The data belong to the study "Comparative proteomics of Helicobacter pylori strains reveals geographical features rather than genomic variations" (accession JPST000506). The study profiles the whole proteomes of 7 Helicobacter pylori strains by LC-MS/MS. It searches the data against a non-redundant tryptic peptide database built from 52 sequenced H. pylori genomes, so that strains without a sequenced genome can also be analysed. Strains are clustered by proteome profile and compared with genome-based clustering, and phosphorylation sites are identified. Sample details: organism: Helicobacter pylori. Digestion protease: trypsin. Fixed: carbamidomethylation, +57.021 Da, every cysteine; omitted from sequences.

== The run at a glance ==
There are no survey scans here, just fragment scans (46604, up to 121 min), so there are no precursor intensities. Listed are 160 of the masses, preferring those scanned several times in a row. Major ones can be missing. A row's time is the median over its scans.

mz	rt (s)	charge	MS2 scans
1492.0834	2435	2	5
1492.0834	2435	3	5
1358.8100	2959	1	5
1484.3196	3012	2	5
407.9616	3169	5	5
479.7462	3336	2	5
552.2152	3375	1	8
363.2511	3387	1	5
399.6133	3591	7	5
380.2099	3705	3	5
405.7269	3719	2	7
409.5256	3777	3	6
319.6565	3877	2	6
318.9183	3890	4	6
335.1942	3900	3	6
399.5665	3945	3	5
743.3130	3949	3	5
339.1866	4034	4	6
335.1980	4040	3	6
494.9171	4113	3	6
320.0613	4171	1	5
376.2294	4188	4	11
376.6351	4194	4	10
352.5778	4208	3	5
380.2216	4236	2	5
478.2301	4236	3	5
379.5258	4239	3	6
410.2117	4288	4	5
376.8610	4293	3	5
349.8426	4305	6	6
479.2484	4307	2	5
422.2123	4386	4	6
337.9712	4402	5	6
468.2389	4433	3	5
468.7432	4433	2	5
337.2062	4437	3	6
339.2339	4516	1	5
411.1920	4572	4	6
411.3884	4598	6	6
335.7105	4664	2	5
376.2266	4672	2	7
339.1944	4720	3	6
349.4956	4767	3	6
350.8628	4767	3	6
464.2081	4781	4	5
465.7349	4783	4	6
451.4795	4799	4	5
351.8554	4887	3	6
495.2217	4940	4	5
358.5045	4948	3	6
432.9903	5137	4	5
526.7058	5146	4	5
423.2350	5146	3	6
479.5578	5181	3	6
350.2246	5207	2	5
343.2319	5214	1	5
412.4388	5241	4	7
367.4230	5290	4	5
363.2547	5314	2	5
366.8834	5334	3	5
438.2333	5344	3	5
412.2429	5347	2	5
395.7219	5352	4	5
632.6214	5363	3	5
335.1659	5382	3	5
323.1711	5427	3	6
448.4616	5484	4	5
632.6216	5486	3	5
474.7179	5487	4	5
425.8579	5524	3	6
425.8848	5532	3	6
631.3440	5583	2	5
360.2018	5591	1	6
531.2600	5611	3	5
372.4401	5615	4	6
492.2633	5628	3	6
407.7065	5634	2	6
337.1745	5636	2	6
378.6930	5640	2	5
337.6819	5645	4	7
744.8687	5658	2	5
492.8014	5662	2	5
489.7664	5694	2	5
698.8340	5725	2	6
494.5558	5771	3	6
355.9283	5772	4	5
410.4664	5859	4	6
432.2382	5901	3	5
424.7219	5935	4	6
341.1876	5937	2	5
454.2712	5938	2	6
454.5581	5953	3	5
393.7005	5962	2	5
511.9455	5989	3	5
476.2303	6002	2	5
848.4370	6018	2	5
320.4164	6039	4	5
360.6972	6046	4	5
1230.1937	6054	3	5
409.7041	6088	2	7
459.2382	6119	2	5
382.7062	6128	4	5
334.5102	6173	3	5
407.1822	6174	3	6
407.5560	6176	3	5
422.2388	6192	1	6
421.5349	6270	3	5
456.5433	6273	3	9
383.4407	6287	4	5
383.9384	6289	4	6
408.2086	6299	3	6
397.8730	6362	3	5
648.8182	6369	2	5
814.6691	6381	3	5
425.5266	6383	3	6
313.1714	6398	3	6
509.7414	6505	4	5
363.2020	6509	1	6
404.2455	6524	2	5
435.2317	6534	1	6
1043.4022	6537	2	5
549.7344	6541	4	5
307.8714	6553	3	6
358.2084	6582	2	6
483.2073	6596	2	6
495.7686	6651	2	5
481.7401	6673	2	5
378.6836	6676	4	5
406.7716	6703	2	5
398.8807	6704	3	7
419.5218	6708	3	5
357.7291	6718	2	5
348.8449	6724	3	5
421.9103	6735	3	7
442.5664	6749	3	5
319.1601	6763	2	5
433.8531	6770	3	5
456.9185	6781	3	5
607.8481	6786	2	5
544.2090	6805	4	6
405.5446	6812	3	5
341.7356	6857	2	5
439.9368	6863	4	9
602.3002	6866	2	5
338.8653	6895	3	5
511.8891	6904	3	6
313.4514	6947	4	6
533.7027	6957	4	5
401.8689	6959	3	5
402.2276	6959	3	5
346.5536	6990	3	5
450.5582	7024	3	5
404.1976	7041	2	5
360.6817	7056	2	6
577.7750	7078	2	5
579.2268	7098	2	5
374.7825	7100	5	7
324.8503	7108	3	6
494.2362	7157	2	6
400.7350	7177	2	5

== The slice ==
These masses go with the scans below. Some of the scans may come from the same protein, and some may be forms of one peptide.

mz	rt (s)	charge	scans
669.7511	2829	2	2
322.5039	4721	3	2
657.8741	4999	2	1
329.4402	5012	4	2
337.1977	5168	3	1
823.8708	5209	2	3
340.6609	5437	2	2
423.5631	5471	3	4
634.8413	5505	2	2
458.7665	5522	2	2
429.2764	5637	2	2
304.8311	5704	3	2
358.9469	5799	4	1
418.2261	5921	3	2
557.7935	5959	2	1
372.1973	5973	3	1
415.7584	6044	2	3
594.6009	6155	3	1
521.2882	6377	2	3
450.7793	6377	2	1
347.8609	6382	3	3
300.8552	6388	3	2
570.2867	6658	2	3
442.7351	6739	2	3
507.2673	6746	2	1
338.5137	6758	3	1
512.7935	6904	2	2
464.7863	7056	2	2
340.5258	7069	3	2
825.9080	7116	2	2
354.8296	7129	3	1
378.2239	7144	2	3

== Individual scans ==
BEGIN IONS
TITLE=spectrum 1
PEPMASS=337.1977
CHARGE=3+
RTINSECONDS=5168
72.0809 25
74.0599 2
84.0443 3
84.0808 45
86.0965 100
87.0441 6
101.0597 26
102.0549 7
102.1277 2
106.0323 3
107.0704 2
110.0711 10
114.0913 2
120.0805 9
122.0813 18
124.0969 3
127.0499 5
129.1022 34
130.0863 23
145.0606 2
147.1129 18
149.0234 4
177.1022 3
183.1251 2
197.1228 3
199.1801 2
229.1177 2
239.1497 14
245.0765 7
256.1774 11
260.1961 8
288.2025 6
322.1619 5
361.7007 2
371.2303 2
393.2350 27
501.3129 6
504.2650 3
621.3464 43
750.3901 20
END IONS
Ion assignments: 147.1129 [y1 +K]; 74.0599 [y1++]; 260.1961 [y2 +I]; 504.2650 [y4 +DE]; 256.1774 [b2 +VR]; 393.2350 [b3 +H]; 197.1228 [b3++]; 621.3464 [b5 +ID]; 750.3901 [b6 +E]; 129.1022 [y1-H2O]; 130.0863 [y1-NH3]; 371.2303 [y3-H2O]; 239.1497 [b2-NH3]; 120.0805 [b2-NH3++]; 229.1177 [internal ID]; 245.0765 [internal DE]; 72.0809 [immonium V]; 84.0443 [immonium E-H2O]; 84.0808 [immonium K-NH3]; 86.0965 [immonium L/I]; 102.0549 [immonium E]; 110.0711 [immonium H]
Proposed sequence: VRHIDEIK (confident, 99%)

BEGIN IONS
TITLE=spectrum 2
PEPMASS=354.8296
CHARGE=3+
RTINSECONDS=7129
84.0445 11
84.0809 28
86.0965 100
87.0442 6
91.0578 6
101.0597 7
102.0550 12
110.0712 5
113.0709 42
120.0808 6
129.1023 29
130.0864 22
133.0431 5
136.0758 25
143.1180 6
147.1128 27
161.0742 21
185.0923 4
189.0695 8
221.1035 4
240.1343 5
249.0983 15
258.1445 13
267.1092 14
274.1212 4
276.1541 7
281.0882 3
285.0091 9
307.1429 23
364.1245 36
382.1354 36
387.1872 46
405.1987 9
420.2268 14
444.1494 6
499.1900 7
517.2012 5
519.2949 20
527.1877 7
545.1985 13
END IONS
Ion assignments: 147.1128 [y1 +K]; 276.1541 [y2 +E]; 405.1987 [y3 +E]; 267.1092 [b2 +EH]; 382.1354 [b3 +D]; 545.1985 [b4 +Y]; 129.1023 [y1-H2O]; 130.0864 [y1-NH3]; 258.1445 [y2-H2O]; 387.1872 [y3-H2O]; 249.0983 [b2-H2O]; 364.1245 [b3-H2O]; 527.1877 [b4-H2O]; 102.0550 [a1]; 517.2012 [a4]; 84.0445 [immonium E-H2O]; 84.0809 [immonium K-NH3]; 86.0965 [immonium L/I]; 110.0712 [immonium H]; 136.0758 [immonium Y]
Proposed sequence: EHDYLEEK (confident, 99%)

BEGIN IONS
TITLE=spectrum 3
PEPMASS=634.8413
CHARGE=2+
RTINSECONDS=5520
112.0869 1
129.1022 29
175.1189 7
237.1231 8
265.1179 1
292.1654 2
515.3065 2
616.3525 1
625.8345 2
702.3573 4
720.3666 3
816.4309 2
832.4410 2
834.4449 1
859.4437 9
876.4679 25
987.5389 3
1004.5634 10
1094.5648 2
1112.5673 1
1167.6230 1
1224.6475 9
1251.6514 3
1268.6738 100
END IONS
Ion assignments: 175.1189 [y1 +R]; 515.3065 [y4 +PSR]; 616.3525 [y5 +T]; 876.4679 [y7 +PY]; 1004.5634 [y8 +K]; 1167.6230 [y9 +Y]; 265.1179 [b2 +TY]; 1094.5648 [b9]; 859.4437 [y7-NH3]; 987.5389 [y8-NH3]; 237.1231 [a2]; 625.8345 [precursor-H2O++]; 1268.6738 [precursor]; 702.3573 [internal PYTPSR]; 112.0869 [immonium R-NH3]
Proposed sequence: TYKPYTPSRR (confident, 99%)

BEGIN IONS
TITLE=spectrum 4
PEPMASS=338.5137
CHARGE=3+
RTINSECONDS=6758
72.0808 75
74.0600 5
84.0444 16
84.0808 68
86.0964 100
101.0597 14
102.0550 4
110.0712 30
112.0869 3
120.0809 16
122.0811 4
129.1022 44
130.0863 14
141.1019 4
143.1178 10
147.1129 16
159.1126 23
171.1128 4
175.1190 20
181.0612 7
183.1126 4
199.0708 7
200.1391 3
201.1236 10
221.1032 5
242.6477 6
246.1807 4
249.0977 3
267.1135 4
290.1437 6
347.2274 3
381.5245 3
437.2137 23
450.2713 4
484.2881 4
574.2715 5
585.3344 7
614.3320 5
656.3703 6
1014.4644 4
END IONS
Ion assignments: 147.1129 [y1 +K]; 74.0600 [y1++]; 347.2274 [y3 +SL]; 484.2881 [y4 +H]; 242.6477 [y4++]; 585.3344 [y5 +T]; 656.3703 [y6 +A]; 129.1022 [y1-H2O]; 130.0863 [y1-NH3]; 102.0550 [a1]; 84.0444 [immonium E-H2O]; 84.0808 [immonium K-NH3]; 86.0964 [immonium L/I]; 110.0712 [immonium H]
Proposed sequence: EDLATHSLK (confident, 99%)

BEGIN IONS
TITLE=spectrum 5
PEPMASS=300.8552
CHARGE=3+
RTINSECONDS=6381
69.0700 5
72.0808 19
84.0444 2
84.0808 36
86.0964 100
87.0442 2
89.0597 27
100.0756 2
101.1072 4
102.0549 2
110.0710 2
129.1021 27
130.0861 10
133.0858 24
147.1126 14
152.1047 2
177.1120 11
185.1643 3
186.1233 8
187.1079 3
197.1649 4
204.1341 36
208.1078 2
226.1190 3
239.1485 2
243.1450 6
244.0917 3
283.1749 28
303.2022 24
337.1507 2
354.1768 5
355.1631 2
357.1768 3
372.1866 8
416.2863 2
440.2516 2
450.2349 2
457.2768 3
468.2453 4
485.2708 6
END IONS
Ion assignments: 147.1126 [y1 +K]; 204.1341 [y2 +G]; 303.2022 [y3 +V]; 152.1047 [y3++]; 416.2863 [y4 +I]; 243.1450 [b2 +KN]; 372.1866 [b3 +E]; 485.2708 [b4 +L]; 129.1021 [y1-H2O]; 130.0861 [y1-NH3]; 186.1233 [y2-H2O]; 187.1079 [y2-NH3]; 226.1190 [b2-NH3]; 354.1768 [b3-H2O]; 355.1631 [b3-NH3]; 468.2453 [b4-NH3]; 101.1072 [a1]; 457.2768 [a4]; 244.0917 [internal NE]; 357.1768 [internal NEL]; 72.0808 [immonium V]; 84.0444 [immonium E-H2O]; 84.0808 [immonium K-NH3]; 86.0964 [immonium L/I]; 102.0549 [immonium E]
Proposed sequence: KNELIVGK (confident, 99%)

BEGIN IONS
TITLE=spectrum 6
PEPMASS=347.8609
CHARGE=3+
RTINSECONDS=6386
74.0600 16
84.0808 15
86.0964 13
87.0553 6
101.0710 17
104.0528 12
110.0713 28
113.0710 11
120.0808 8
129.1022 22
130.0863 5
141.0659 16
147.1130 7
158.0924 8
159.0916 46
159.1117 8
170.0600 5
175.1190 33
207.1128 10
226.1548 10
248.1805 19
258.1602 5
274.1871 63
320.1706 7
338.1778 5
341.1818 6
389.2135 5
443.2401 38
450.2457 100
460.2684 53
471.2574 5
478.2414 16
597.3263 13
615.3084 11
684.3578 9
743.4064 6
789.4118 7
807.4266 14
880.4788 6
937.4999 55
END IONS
Ion assignments: 175.1190 [y1 +R]; 274.1871 [y2 +V]; 389.2135 [y3 +D]; 615.3084 [y5 +PE]; 743.4064 [y6 +K]; 87.0553 [a1]; 158.0924 [a2]; 84.0808 [immonium K-NH3]; 86.0964 [immonium L/I]
Proposed sequence: NALKPEDVR (confident, 99%)

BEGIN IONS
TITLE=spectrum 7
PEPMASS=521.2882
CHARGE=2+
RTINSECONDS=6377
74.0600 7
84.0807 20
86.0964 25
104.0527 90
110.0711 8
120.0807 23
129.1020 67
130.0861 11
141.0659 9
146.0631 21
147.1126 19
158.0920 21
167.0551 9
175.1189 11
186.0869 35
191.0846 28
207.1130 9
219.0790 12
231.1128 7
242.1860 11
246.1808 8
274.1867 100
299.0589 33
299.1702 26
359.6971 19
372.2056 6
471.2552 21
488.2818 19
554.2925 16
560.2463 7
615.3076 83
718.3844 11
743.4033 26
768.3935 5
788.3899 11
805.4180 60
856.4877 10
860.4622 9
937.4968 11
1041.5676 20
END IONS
Same neutral mass as scan 6, in a different charge state and at about the same time. Shared peaks include that scan's y1, y2, y5 and y6.
Ion assignments: 175.1189 [y1 +R]; 274.1867 [y2 +V]; 615.3076 [y5 +PED]; 743.4033 [y6 +K]; 372.2056 [y6++]; 856.4877 [y7 +L]; 186.0869 [b2 +NA]; 299.1702 [b3 +L]; 768.3935 [b7]; 158.0920 [a2]; 1041.5676 [precursor]; 84.0807 [immonium K-NH3]; 86.0964 [immonium L/I]
Proposed sequence: NALKPEDVR (confident, 99%)

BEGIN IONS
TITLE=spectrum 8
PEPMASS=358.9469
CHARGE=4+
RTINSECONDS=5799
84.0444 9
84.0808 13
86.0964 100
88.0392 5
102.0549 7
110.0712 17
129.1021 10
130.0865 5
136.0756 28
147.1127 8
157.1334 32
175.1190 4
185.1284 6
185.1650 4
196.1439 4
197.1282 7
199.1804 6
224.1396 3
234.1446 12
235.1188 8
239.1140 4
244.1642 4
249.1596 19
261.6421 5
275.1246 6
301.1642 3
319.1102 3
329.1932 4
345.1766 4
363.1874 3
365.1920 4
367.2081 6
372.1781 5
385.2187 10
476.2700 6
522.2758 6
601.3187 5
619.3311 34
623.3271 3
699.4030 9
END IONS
Ion assignments: 147.1127 [y1 +K]; 234.1446 [y2 +S]; 363.1874 [y3 +E]; 476.2700 [y4 +I]; 367.2081 [y6++ +EK]; 129.1021 [y1-H2O]; 130.0865 [y1-NH3]; 345.1766 [y3-H2O]; 84.0444 [immonium E-H2O]; 84.0808 [immonium K-NH3]; 86.0964 [immonium L/I]; 102.0549 [immonium E]
Proposed sequence: KTNENLEKIESK (fairly confident, 90%)

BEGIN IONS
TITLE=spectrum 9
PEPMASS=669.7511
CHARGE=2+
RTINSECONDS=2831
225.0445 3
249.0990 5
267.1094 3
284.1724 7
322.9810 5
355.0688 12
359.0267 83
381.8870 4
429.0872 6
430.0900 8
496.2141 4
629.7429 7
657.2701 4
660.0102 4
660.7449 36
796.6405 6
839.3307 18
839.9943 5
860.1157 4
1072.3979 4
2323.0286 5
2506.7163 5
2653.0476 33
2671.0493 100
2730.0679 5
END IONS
Ion assignments: 284.1724 [y2 +HK]; 1072.3979 [y8]; 267.1094 [b2 +EH]; 249.0990 [b2-H2O]; 660.7449 [precursor-H2O++]
Proposed sequence: EHESCCHDHK (tentative, 60%)

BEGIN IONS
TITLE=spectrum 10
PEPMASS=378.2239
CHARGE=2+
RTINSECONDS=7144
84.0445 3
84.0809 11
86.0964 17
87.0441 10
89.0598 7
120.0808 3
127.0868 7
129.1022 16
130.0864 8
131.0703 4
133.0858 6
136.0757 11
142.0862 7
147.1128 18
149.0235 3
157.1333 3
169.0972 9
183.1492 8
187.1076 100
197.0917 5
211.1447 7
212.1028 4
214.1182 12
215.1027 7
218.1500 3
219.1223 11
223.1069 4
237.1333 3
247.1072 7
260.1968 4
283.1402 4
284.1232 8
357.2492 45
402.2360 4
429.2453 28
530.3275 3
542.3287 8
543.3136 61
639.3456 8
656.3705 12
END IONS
Ion assignments: 147.1128 [y1 +K]; 218.1500 [y2 +A]; 429.2453 [y4 +PN]; 542.3287 [y5 +L]; 656.3705 [y6 +N]; 214.1182 [b2 +VN]; 129.1022 [y1-H2O]; 130.0864 [y1-NH3]; 639.3456 [y6-NH3]; 197.0917 [b2-NH3]; 283.1402 [internal PNA]; 84.0809 [immonium K-NH3]; 86.0964 [immonium L/I]
Proposed sequence: VNLPNAK (confident, 99%)

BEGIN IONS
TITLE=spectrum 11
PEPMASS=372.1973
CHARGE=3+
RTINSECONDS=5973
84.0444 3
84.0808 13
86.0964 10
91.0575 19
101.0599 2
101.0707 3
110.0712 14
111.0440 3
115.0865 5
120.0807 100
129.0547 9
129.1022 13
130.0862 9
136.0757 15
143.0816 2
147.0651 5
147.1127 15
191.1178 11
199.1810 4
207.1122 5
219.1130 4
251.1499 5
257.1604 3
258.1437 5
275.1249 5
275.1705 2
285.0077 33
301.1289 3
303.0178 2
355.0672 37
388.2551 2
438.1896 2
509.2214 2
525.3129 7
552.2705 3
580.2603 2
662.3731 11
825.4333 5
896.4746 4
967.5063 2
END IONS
Ion assignments: 147.1127 [y1 +K]; 275.1705 [y2 +Q]; 388.2551 [y3 +L]; 525.3129 [y4 +H]; 662.3731 [y5 +H]; 825.4333 [y6 +Y]; 896.4746 [y7 +A]; 967.5063 [y8 +A]; 219.1130 [b2 +FA]; 129.1022 [y1-H2O]; 130.0862 [y1-NH3]; 257.1604 [y2-H2O]; 258.1437 [y2-NH3]; 191.1178 [a2]; 115.0865 [internal AA-CO]; 143.0816 [internal AA]; 251.1499 [internal HL]; 275.1249 [internal HH]; 301.1289 [internal YH]; 438.1896 [internal YHH]; 509.2214 [internal AYHH]; 84.0444 [immonium Q-NH3]; 84.0808 [immonium K-NH3]; 86.0964 [immonium L/I]; 101.0707 [immonium Q]; 110.0712 [immonium H]; 120.0807 [immonium F]; 136.0757 [immonium Y]
Proposed sequence: FAAYHHLQK (confident, 99%)

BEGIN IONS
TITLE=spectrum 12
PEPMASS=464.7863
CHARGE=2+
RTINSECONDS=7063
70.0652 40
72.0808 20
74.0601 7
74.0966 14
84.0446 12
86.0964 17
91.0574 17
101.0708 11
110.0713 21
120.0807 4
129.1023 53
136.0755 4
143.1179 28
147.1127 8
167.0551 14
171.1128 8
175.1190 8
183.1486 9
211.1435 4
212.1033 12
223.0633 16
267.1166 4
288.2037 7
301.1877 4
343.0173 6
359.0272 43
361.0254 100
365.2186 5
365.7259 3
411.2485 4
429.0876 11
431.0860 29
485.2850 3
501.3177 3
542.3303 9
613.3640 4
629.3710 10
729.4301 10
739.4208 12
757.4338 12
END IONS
Ion assignments: 147.1127 [y1 +K]; 729.4301 [y6]; 365.2186 [y6++]; 129.1023 [y1-H2O]; 70.0652 [immonium P]; 84.0446 [immonium Q-NH3]; 86.0964 [immonium L/I]; 101.0708 [immonium Q]
Proposed sequence: KAPLLMQK (fairly confident, 85%)

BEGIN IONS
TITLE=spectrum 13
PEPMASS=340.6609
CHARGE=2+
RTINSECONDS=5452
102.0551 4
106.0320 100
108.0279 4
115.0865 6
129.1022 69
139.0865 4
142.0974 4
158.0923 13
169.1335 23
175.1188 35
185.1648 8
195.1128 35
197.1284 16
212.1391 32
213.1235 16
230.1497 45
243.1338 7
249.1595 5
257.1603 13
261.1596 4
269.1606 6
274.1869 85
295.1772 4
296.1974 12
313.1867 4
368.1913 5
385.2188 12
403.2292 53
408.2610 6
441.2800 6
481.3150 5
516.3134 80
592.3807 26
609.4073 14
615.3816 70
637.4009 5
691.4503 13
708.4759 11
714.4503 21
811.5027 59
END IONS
Ion assignments: -
Proposed sequence: unidentified

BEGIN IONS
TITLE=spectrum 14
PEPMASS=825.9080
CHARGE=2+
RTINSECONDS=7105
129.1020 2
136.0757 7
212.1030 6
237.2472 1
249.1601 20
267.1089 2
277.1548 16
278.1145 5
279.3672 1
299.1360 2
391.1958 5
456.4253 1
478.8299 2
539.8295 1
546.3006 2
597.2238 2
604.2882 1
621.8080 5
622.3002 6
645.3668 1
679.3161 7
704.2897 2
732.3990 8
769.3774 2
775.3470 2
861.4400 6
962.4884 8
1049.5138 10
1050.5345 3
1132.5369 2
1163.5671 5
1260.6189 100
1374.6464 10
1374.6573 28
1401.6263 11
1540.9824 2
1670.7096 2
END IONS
Ion assignments: 546.3006 [y4]; 645.3668 [y5 +V]; 732.3990 [y6 +S]; 861.4400 [y7 +E]; 962.4884 [y8 +T]; 1049.5138 [y9 +S]; 1163.5671 [y10 +N]; 1260.6189 [y11 +P]; 1374.6573 [y12 +N]; 277.1548 [b2 +IY]; 391.1958 [b3 +N]; 129.1020 [y1-H2O]; 621.8080 [y11-H2O++]; 622.3002 [y11-NH3++]; 679.3161 [y12-NH3++]; 249.1601 [a2]; 212.1030 [internal NP]; 278.1145 [internal YN]; 299.1360 [internal PNS]; 136.0757 [immonium Y]
Proposed sequence: IYNPNSTESVNERK (confident, 99%)

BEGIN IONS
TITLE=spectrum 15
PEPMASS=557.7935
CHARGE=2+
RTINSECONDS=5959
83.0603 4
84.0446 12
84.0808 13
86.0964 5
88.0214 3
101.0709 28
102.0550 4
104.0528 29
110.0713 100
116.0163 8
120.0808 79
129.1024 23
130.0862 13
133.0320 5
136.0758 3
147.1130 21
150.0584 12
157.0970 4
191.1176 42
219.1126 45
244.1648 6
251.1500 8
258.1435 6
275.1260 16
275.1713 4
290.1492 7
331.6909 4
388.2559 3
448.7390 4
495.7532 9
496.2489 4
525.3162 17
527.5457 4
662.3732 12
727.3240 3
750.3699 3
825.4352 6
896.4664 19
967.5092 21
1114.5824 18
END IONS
Same neutral mass as scan 11, at another charge and at about the same time. The peaks in common include scan 11's y1, y2, y3, y4, y5, y6, y7 and y8.
Ion assignments: 147.1130 [y1 +K]; 275.1713 [y2 +Q]; 388.2559 [y3 +L]; 525.3162 [y4 +H]; 662.3732 [y5 +H]; 331.6909 [y5++]; 825.4352 [y6 +Y]; 896.4664 [y7 +A]; 448.7390 [y7++]; 967.5092 [y8 +A]; 219.1126 [b2 +FA]; 290.1492 [b3 +A]; 727.3240 [b6 +YHH]; 129.1024 [y1-H2O]; 130.0862 [y1-NH3]; 258.1435 [y2-NH3]; 191.1176 [a2]; 1114.5824 [precursor]; 251.1500 [internal HL]; 275.1260 [internal HH]; 84.0446 [immonium Q-NH3]; 84.0808 [immonium K-NH3]; 86.0964 [immonium L/I]; 101.0709 [immonium Q]; 110.0713 [immonium H]; 120.0808 [immonium F]; 136.0758 [immonium Y]
Proposed sequence: FAAYHHLQK (confident, 99%)

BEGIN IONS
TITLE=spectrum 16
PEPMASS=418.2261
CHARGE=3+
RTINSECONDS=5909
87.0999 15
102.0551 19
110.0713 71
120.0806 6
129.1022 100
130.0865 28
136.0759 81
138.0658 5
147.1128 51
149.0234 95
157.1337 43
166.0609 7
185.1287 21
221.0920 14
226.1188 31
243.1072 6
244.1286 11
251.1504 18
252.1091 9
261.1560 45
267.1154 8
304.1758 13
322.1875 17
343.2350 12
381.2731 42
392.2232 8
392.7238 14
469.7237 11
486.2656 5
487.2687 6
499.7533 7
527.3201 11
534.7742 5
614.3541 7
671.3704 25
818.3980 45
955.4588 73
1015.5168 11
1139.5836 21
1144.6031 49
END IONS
Ion assignments: 147.1128 [y1 +K]; 261.1560 [y2 +N]; 818.3980 [y7]; 955.4588 [y8 +H]; 534.7742 [y9++ +L]; 1139.5836 [y10 +A]; 185.1287 [b2 +IA]; 129.1022 [y1-H2O]; 130.0865 [y1-NH3]; 244.1286 [y2-NH3]; 469.7237 [y8-NH3++]; 157.1337 [a2]; 322.1875 [internal ALH]; 102.0551 [immonium E]; 110.0713 [immonium H]
Proposed sequence: IALHNQESVNK (confident, 99%)

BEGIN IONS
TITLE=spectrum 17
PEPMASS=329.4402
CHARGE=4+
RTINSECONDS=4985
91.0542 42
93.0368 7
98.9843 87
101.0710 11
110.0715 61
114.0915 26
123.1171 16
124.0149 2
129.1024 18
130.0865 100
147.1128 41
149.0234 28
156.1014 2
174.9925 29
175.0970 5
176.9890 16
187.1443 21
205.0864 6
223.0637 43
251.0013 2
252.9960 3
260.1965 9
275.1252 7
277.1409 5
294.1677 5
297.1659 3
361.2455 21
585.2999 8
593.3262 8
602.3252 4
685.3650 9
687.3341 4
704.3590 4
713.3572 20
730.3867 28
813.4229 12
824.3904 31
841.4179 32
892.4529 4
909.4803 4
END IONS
Ion assignments: 147.1128 [y1 +K]; 260.1965 [y2 +L]; 361.2455 [y3 +T]; 275.1252 [b2 +HH]; 585.2999 [b5 +RPG]; 713.3572 [b6 +Q]; 841.4179 [b7 +Q]; 129.1024 [y1-H2O]; 130.0865 [y1-NH3]; 824.3904 [b7-NH3]; 685.3650 [a6]; 813.4229 [a7]; 294.1677 [internal HR]; 101.0710 [immonium Q]; 110.0715 [immonium H]
Proposed sequence: HHRPGQQITLK (confident, 99%)

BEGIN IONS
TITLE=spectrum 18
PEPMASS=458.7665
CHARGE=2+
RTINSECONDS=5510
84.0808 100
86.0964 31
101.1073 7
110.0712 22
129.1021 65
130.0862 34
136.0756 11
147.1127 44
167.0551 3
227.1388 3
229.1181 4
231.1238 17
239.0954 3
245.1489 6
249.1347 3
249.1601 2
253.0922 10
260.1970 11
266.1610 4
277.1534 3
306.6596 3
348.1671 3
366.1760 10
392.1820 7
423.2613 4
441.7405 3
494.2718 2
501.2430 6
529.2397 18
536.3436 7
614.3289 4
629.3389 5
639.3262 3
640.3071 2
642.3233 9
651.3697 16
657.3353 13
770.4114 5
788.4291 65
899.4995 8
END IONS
Ion assignments: 147.1127 [y1 +K]; 260.1970 [y2 +I]; 423.2613 [y3 +Y]; 536.3436 [y4 +L]; 651.3697 [y5 +D]; 788.4291 [y6 +H]; 266.1610 [b2 +KH]; 494.2718 [b4 +DL]; 657.3353 [b5 +Y]; 770.4114 [b6 +I]; 129.1021 [y1-H2O]; 130.0862 [y1-NH3]; 249.1347 [b2-NH3]; 639.3262 [b5-H2O]; 640.3071 [b5-NH3]; 101.1073 [a1]; 629.3389 [a5]; 229.1181 [internal DL]; 249.1601 [internal LY-CO]; 253.0922 [internal HD]; 277.1534 [internal LY]; 366.1760 [internal HDL]; 392.1820 [internal DLY]; 529.2397 [internal HDLY]; 84.0808 [immonium K-NH3]; 86.0964 [immonium L/I]; 110.0712 [immonium H]; 136.0756 [immonium Y]
Proposed sequence: KHDLYIK (confident, 99%)

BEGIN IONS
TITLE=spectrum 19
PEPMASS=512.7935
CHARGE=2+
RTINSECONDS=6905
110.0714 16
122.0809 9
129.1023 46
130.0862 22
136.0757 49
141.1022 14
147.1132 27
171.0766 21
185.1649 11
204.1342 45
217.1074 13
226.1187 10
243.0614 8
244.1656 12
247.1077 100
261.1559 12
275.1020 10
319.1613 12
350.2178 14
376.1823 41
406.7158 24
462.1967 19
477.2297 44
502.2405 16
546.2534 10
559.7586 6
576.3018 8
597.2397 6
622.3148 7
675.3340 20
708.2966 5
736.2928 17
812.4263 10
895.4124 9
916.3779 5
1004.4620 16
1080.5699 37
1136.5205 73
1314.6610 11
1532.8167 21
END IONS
Ion assignments: 147.1132 [y1 +K]; 204.1342 [y2 +G]; 319.1613 [y3 +N(deam)]; 477.2297 [y5 +GT]; 576.3018 [y6 +V]; 812.4263 [y8 +HV]; 406.7158 [y8++]; 350.2178 [b3 +VIH]; 129.1023 [y1-H2O]; 130.0862 [y1-NH3]; 185.1649 [a2]; 110.0714 [immonium H]
Proposed sequence: VIHVVGTN(deam)GK (confident, 99%)

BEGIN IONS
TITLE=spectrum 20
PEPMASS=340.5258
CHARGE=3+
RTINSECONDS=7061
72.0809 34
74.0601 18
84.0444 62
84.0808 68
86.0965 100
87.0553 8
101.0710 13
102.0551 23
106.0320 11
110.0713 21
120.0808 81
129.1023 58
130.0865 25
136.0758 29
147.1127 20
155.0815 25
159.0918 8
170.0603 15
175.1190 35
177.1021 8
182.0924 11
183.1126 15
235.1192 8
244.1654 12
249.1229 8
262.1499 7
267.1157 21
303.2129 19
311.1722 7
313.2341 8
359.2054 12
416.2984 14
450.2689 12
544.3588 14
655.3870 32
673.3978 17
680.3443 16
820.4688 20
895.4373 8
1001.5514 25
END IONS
Ion assignments: 175.1190 [y1 +R]; 303.2129 [y2 +K]; 416.2984 [y3 +I]; 544.3588 [y4 +Q]; 673.3978 [y5 +E]; 820.4688 [y6 +F]; 655.3870 [y5-H2O]; 182.0924 [b2-H2O]; 101.0710 [a1]; 84.0444 [immonium E-H2O]; 84.0808 [immonium K-NH3]; 86.0965 [immonium L/I]; 102.0551 [immonium E]; 120.0808 [immonium F]
Proposed sequence: QAFEQIKR (confident, 99%)

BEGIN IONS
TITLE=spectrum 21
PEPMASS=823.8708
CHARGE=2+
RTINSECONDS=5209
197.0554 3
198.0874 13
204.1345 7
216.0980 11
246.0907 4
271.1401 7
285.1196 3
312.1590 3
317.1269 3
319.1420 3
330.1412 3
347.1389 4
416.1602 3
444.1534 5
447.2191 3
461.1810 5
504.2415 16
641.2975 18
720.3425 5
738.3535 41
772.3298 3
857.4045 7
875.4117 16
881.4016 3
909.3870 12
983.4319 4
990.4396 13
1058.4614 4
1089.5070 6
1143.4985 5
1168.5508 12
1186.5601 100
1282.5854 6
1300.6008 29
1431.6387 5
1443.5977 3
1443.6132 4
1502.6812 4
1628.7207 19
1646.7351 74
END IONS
Ion assignments: 204.1345 [y2 +GK]; 447.2191 [y5 +GGE]; 504.2415 [y6 +G]; 641.2975 [y7 +H]; 738.3535 [y8 +P]; 875.4117 [y9 +H]; 990.4396 [y10 +D]; 1089.5070 [y11 +V]; 1186.5601 [y12 +P]; 1300.6008 [y13 +N]; 1431.6387 [y14 +M]; 1502.6812 [y15 +A]; 216.0980 [b3 +GSA]; 347.1389 [b4 +M]; 461.1810 [b5 +N]; 772.3298 [b8 +PVD]; 909.3870 [b9 +H]; 1143.4985 [b11 +PH]; 1443.6132 [b15]; 720.3425 [y8-H2O]; 857.4045 [y9-H2O]; 1168.5508 [y12-H2O]; 1282.5854 [y13-H2O]; 198.0874 [b3-H2O]; 444.1534 [b5-NH3]; 319.1420 [a4]; 1646.7351 [precursor]; 246.0907 [internal MN]; 317.1269 [internal AMN]
Proposed sequence: GSAMNPVDHPHGGGEGK (confident, 99%)

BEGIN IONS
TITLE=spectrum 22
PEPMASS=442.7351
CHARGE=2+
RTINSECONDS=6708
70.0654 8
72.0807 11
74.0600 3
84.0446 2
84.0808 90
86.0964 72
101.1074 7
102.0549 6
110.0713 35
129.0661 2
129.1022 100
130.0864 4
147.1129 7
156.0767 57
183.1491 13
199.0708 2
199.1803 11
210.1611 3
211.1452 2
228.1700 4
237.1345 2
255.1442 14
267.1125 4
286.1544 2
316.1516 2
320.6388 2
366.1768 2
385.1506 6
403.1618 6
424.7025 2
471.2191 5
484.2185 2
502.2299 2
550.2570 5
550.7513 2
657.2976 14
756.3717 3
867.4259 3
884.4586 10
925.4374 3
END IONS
Ion assignments: 156.0767 [y1 +H]; 255.1442 [y2 +V]; 471.2191 [y4 +SE]; 657.2976 [y5 +W]; 756.3717 [y6 +V]; 228.1700 [b2 +KV]; 237.1345 [y2-H2O]; 366.1768 [y3-H2O]; 210.1611 [b2-H2O]; 211.1452 [b2-NH3]; 101.1074 [a1]; 884.4586 [precursor]; 316.1516 [internal SEV]; 385.1506 [internal WSE-H2O]; 403.1618 [internal WSE]; 502.2299 [internal VWSE]; 72.0807 [immonium V]; 84.0446 [immonium E-H2O]; 84.0808 [immonium K-NH3]; 102.0549 [immonium E]; 110.0713 [immonium H]
Proposed sequence: KVWSEVH (confident, 99%)

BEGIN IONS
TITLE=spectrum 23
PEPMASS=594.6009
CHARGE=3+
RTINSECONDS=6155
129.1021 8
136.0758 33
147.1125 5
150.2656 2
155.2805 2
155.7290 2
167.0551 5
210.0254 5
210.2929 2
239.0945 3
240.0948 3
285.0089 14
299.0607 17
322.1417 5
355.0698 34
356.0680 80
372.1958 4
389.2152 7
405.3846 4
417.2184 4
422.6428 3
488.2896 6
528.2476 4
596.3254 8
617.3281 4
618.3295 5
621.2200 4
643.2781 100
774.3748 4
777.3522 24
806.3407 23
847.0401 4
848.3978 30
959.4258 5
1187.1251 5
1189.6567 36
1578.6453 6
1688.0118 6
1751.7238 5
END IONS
Ion assignments: 147.1125 [y1 +K]; 389.2152 [y3 +NQ]; 488.2896 [y4 +V]; 617.3281 [y5 +E]; 777.3522 [y6 +C]; 848.3978 [y7 +A]; 528.2476 [b4]; 643.2781 [b5 +D]; 322.1417 [b5++]; 806.3407 [b6 +Y]; 129.1021 [y1-H2O]; 959.4258 [y8-NH3]; 372.1958 [a3]; 136.0758 [immonium Y]
Proposed sequence: RENQDYQACEVNQK (confident, 99%)

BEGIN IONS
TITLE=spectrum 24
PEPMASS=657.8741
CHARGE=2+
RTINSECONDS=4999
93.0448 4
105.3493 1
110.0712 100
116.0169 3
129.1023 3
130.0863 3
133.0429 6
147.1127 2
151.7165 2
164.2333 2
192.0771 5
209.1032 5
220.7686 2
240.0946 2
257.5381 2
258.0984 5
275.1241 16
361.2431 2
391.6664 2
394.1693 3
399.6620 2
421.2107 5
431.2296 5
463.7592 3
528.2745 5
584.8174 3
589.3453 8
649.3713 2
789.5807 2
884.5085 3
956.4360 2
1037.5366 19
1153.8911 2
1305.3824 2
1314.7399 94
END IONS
Same neutral mass as scan 17, in a different charge state and at about the same time. Recurring here: scan 17's b2, y1 and y3.
Ion assignments: 147.1127 [y1 +K]; 361.2431 [y3 +TL]; 884.5085 [y8]; 589.3453 [y10++ +HR]; 275.1241 [b2 +HH]; 431.2296 [b3 +R]; 528.2745 [b4 +P]; 421.2107 [b7++ +GQQ]; 584.8174 [b10++ +ITL]; 129.1023 [y1-H2O]; 130.0863 [y1-NH3]; 1037.5366 [b9-H2O]; 649.3713 [precursor-NH3++]; 1314.7399 [precursor]; 110.0712 [immonium H]
Proposed sequence: HHRPGQQITLK (confident, 99%)

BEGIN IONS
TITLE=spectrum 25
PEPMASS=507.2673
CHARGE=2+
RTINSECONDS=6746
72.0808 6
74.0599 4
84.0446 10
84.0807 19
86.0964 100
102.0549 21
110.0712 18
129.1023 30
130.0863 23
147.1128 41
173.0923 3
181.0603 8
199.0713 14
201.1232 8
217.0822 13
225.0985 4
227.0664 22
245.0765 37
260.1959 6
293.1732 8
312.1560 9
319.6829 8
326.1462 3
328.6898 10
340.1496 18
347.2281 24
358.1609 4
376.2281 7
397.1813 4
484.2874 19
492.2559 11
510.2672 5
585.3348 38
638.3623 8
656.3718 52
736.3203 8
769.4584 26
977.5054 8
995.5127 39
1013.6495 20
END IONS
Same neutral mass as scan 4, in a different charge state and at about the same time. The peaks in common include scan 4's y1, y3, y4, y5 and y6.
Ion assignments: 147.1128 [y1 +K]; 260.1959 [y2 +L]; 347.2281 [y3 +S]; 484.2874 [y4 +H]; 585.3348 [y5 +T]; 293.1732 [y5++]; 656.3718 [y6 +A]; 328.6898 [y6++]; 769.4584 [y7 +L]; 245.0765 [b2 +ED]; 358.1609 [b3 +L]; 129.1023 [y1-H2O]; 130.0863 [y1-NH3]; 638.3623 [y6-H2O]; 319.6829 [y6-H2O++]; 376.2281 [y7-H2O++]; 227.0664 [b2-H2O]; 340.1496 [b3-H2O]; 736.3203 [b7-H2O]; 102.0549 [a1]; 217.0822 [a2]; 173.0923 [internal AT]; 201.1232 [internal SL]; 225.0985 [internal HS]; 326.1462 [internal THS]; 397.1813 [internal ATHS]; 74.0599 [immonium T]; 84.0446 [immonium E-H2O]; 84.0807 [immonium K-NH3]; 86.0964 [immonium L/I]; 110.0712 [immonium H]
Proposed sequence: EDLATHSLK (confident, 99%)

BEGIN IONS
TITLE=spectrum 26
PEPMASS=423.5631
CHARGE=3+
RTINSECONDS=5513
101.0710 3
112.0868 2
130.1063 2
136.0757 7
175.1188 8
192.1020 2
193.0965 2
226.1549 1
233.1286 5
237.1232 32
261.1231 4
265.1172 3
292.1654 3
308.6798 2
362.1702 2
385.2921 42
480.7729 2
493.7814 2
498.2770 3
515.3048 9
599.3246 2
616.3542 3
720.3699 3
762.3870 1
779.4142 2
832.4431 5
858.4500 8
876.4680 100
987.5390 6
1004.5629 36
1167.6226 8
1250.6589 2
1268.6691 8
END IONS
The same neutral mass as scan 3, at another charge and at about the same time. Recurring here: scan 3's b2, y1, y4, y5, y7, y8 and y9.
Ion assignments: 175.1188 [y1 +R]; 515.3048 [y4 +PSR]; 616.3542 [y5 +T]; 308.6798 [y5++]; 779.4142 [y6 +Y]; 876.4680 [y7 +P]; 1004.5629 [y8 +K]; 1167.6226 [y9 +Y]; 265.1172 [b2 +TY]; 498.2770 [y4-NH3]; 599.3246 [y5-NH3]; 762.3870 [y6-NH3]; 858.4500 [y7-H2O]; 987.5390 [y8-NH3]; 493.7814 [y8-H2O++]; 237.1232 [a2]; 1268.6691 [precursor]; 226.1549 [internal KP]; 233.1286 [internal PY-CO]; 261.1231 [internal PY]; 292.1654 [internal YK]; 362.1702 [internal PYT]; 112.0868 [immonium R-NH3]; 136.0757 [immonium Y]
Proposed sequence: TYKPYTPSRR (confident, 99%)

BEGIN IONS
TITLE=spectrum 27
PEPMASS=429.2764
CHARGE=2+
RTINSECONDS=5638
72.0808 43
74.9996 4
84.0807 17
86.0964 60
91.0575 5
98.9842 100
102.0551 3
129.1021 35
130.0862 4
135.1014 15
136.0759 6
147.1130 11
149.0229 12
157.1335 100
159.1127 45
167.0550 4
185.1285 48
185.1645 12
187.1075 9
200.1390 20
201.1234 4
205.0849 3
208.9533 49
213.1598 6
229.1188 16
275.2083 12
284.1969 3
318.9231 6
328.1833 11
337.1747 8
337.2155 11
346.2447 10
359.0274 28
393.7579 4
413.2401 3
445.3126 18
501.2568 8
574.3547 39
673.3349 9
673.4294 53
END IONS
Ion assignments: 147.1130 [y1 +K]; 275.2083 [y2 +K]; 346.2447 [y3 +A]; 445.3126 [y4 +V]; 574.3547 [y5 +E]; 673.4294 [y6 +V]; 337.2155 [y6++]; 393.7579 [y7++ +L]; 185.1285 [b2 +AL]; 284.1969 [b3 +V]; 413.2401 [b4 +E]; 129.1021 [y1-H2O]; 130.0862 [y1-NH3]; 157.1335 [a2]; 185.1645 [internal LV-CO]; 200.1390 [internal AK]; 201.1234 [internal VE-CO]; 213.1598 [internal LV]; 229.1188 [internal VE]; 72.0808 [immonium V]; 84.0807 [immonium K-NH3]; 86.0964 [immonium L/I]; 102.0551 [immonium E]
Proposed sequence: ALVEVAKK (confident, 99%)

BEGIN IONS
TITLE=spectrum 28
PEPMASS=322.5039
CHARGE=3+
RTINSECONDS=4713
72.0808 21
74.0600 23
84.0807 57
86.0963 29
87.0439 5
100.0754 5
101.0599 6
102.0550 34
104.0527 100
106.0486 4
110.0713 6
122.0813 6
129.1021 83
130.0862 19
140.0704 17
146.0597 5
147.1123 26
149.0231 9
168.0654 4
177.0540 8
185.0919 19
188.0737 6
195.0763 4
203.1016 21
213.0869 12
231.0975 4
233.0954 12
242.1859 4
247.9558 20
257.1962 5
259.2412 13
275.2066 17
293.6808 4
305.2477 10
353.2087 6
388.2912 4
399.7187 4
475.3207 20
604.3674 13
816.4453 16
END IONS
Ion assignments: 147.1123 [y1 +K]; 74.0600 [y1++]; 275.2066 [y2 +K]; 388.2912 [y3 +L]; 475.3207 [y4 +S]; 604.3674 [y5 +E]; 353.2087 [y6++ +T]; 129.1021 [y1-H2O]; 130.0862 [y1-NH3]; 257.1962 [y2-H2O]; 293.6808 [y5-H2O++]; 816.4453 [y7-H2O]; 233.0954 [a2]; 203.1016 [internal ET-CO]; 213.0869 [internal ET-H2O]; 231.0975 [internal ET]; 242.1859 [internal LK]; 84.0807 [immonium K-NH3]; 86.0963 [immonium L/I]; 102.0550 [immonium E]; 104.0527 [immonium M]
Proposed sequence: METESLKK (confident, 99%)

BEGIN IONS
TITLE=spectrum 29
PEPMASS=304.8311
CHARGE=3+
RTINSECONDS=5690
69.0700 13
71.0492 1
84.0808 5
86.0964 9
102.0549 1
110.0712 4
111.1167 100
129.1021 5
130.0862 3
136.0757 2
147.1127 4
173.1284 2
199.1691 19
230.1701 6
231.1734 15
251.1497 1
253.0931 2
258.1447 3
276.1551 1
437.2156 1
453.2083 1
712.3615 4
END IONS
Ion assignments: 147.1127 [y1 +K]; 276.1551 [y2 +E]; 712.3615 [y6]; 453.2083 [b4]; 129.1021 [y1-H2O]; 130.0862 [y1-NH3]; 258.1447 [y2-H2O]; 173.1284 [a2]; 84.0808 [immonium K-NH3]; 86.0964 [immonium L/I]; 102.0549 [immonium E]; 110.0712 [immonium H]
Proposed sequence: SLHDAIEK (confident, 99%)

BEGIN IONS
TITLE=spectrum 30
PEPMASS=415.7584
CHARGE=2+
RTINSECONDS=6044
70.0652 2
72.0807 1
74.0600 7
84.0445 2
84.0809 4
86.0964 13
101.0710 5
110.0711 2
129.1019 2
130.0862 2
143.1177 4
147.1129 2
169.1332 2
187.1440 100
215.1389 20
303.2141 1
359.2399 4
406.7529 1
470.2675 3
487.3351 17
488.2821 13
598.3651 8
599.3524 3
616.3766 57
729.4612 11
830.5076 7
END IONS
Ion assignments: 147.1129 [y1 +K]; 303.2141 [y2 +R]; 487.3351 [y4 +AL]; 616.3766 [y5 +E]; 729.4612 [y6 +L]; 215.1389 [b2 +TL]; 129.1019 [y1-H2O]; 130.0862 [y1-NH3]; 598.3651 [y5-H2O]; 599.3524 [y5-NH3]; 74.0600 [a1]; 187.1440 [a2]; 406.7529 [precursor-H2O++]; 830.5076 [precursor]; 84.0445 [immonium E-H2O]; 84.0809 [immonium K-NH3]; 86.0964 [immonium L/I]
Proposed sequence: TLEALRK (confident, 99%)

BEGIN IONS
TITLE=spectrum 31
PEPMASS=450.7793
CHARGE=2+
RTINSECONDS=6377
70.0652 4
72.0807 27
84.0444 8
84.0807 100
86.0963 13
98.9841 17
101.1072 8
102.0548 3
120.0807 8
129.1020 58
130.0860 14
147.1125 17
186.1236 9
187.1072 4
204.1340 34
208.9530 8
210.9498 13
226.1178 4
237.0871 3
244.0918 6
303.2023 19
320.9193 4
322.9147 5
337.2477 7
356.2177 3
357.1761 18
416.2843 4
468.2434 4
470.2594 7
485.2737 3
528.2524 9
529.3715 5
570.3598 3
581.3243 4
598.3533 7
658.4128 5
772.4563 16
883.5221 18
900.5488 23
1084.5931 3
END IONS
The same neutral mass as scan 5, at another charge and at about the same time. Recurring here: that scan's b4, y1, y2, y3 and y4.
Ion assignments: 147.1125 [y1 +K]; 204.1340 [y2 +G]; 303.2023 [y3 +V]; 416.2843 [y4 +I]; 529.3715 [y5 +L]; 658.4128 [y6 +E]; 772.4563 [y7 +N]; 485.2737 [b4]; 598.3533 [b5 +I]; 129.1020 [y1-H2O]; 130.0860 [y1-NH3]; 186.1236 [y2-H2O]; 187.1072 [y2-NH3]; 226.1178 [b2-NH3]; 468.2434 [b4-NH3]; 581.3243 [b5-NH3]; 101.1072 [a1]; 570.3598 [a5]; 900.5488 [precursor]; 356.2177 [internal ELI]; 357.1761 [internal NEL]; 470.2594 [internal NELI]; 72.0807 [immonium V]; 84.0444 [immonium E-H2O]; 84.0807 [immonium K-NH3]; 86.0963 [immonium L/I]; 102.0548 [immonium E]
Proposed sequence: KNELIVGK (confident, 99%)

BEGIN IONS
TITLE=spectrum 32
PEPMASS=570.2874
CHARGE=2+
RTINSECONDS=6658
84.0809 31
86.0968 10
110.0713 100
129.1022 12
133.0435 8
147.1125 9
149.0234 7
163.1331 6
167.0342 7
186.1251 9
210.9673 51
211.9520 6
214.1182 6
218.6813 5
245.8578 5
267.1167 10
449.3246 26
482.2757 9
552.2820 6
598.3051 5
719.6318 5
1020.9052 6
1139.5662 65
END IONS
Ion assignments: -
Proposed sequence: not identified

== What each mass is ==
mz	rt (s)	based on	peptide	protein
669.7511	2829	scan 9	EHESCCHDHK (uncertain)	a variant or close relative of groES, if the peptide is right
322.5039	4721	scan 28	METESLKK	a variant or close relative of clpB
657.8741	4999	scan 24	HHRPGQQITLK	C3 of Bos taurus, a contaminant
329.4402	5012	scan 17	HHRPGQQITLK	C3 of Bos taurus, a contaminant
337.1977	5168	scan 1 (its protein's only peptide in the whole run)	VRHIDEIK	a variant or close relative of der (rests on one peptide)
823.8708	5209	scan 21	GSAMNPVDHPHGGGEGK	rplB
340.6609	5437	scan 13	no label	-
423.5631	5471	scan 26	TYKPYTPSRR	rplB
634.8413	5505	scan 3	TYKPYTPSRR	rplB
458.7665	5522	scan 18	KHDLYIK	mnmA
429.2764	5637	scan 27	ALVEVAKK	ileS
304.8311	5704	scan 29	SLHDAIEK	Quinone-reactive Ni/Fe-hydrogenase small chainprecursor (A0AAD1DBQ8)
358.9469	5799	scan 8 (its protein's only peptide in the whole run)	KTNENLEKIESK	Protein CR006 P-loop domain-containing protein (B1GYI7) (rests on one peptide)
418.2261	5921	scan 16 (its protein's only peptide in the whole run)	IALHNQESVNK	a variant or close relative of site-specific DNA-methyltransferase (adenine-specific) (A0AAC8N3D4) (rests on one peptide)
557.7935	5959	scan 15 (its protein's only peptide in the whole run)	FAAYHHLQK	bamA (rests on one peptide)
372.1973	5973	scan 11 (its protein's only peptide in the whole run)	FAAYHHLQK	bamA (rests on one peptide)
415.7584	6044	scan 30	TLEALRK	a variant or close relative of clpB
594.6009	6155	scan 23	RENQDYQACEVNQK	Uncharacterized protein (A0ABD7CAZ7)
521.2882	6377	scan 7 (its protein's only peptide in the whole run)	NALKPEDVR	fabH (rests on one peptide)
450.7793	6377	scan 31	KNELIVGK	mnmA
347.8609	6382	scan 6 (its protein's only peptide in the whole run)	NALKPEDVR	fabH (rests on one peptide)
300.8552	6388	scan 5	KNELIVGK	mnmA
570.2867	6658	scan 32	no label	-
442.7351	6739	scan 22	KVWSEVH	Cytochrome C (A0A1Q2S621)
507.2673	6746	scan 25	EDLATHSLK	mnmA
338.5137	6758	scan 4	EDLATHSLK	mnmA
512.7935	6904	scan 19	VIHVVGTN(deam)GK	Bifunctional folylpolyglutamate synthase/dihydrofolate synthase (A0A438PY77)
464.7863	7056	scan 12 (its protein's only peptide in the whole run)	KAPLLMQK	pseC (rests on one peptide)
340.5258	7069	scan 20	QAFEQIKR	Uncharacterized protein (A0ABD7CAZ7)
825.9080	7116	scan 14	IYNPNSTESVNERK	nrdB
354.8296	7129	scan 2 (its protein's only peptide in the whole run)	EHDYLEEK	Helix-turn-helix domain-containing protein (A0AB74KKF0) (rests on one peptide)
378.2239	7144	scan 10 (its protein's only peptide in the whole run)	VNLPNAK	exbD (rests on one peptide)

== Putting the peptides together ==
- Scans 3, 21 and 26: 2 peptides of Large ribosomal subunit protein uL2 (rplB, P56030). These scans cover residues 5-14 and 223-239 of its 276 residues.
- Scans 4, 5, 18, 25 and 31: 3 peptides of tRNA-specific 2-thiouridylase MnmA (mnmA, Q9ZJQ0). These scans cover residues 40-46, 256-263 and 265-273 of its 342 residues.
- Scans 20 and 23: 2 peptides of Uncharacterized protein (HGK51_01395, A0ABD7CAZ7). These scans cover residues 93-113 of its 326 residues.
- Scans 28 and 30: 2 peptides of Chaperone protein ClpB (clpB, P71404) or of its close relatives.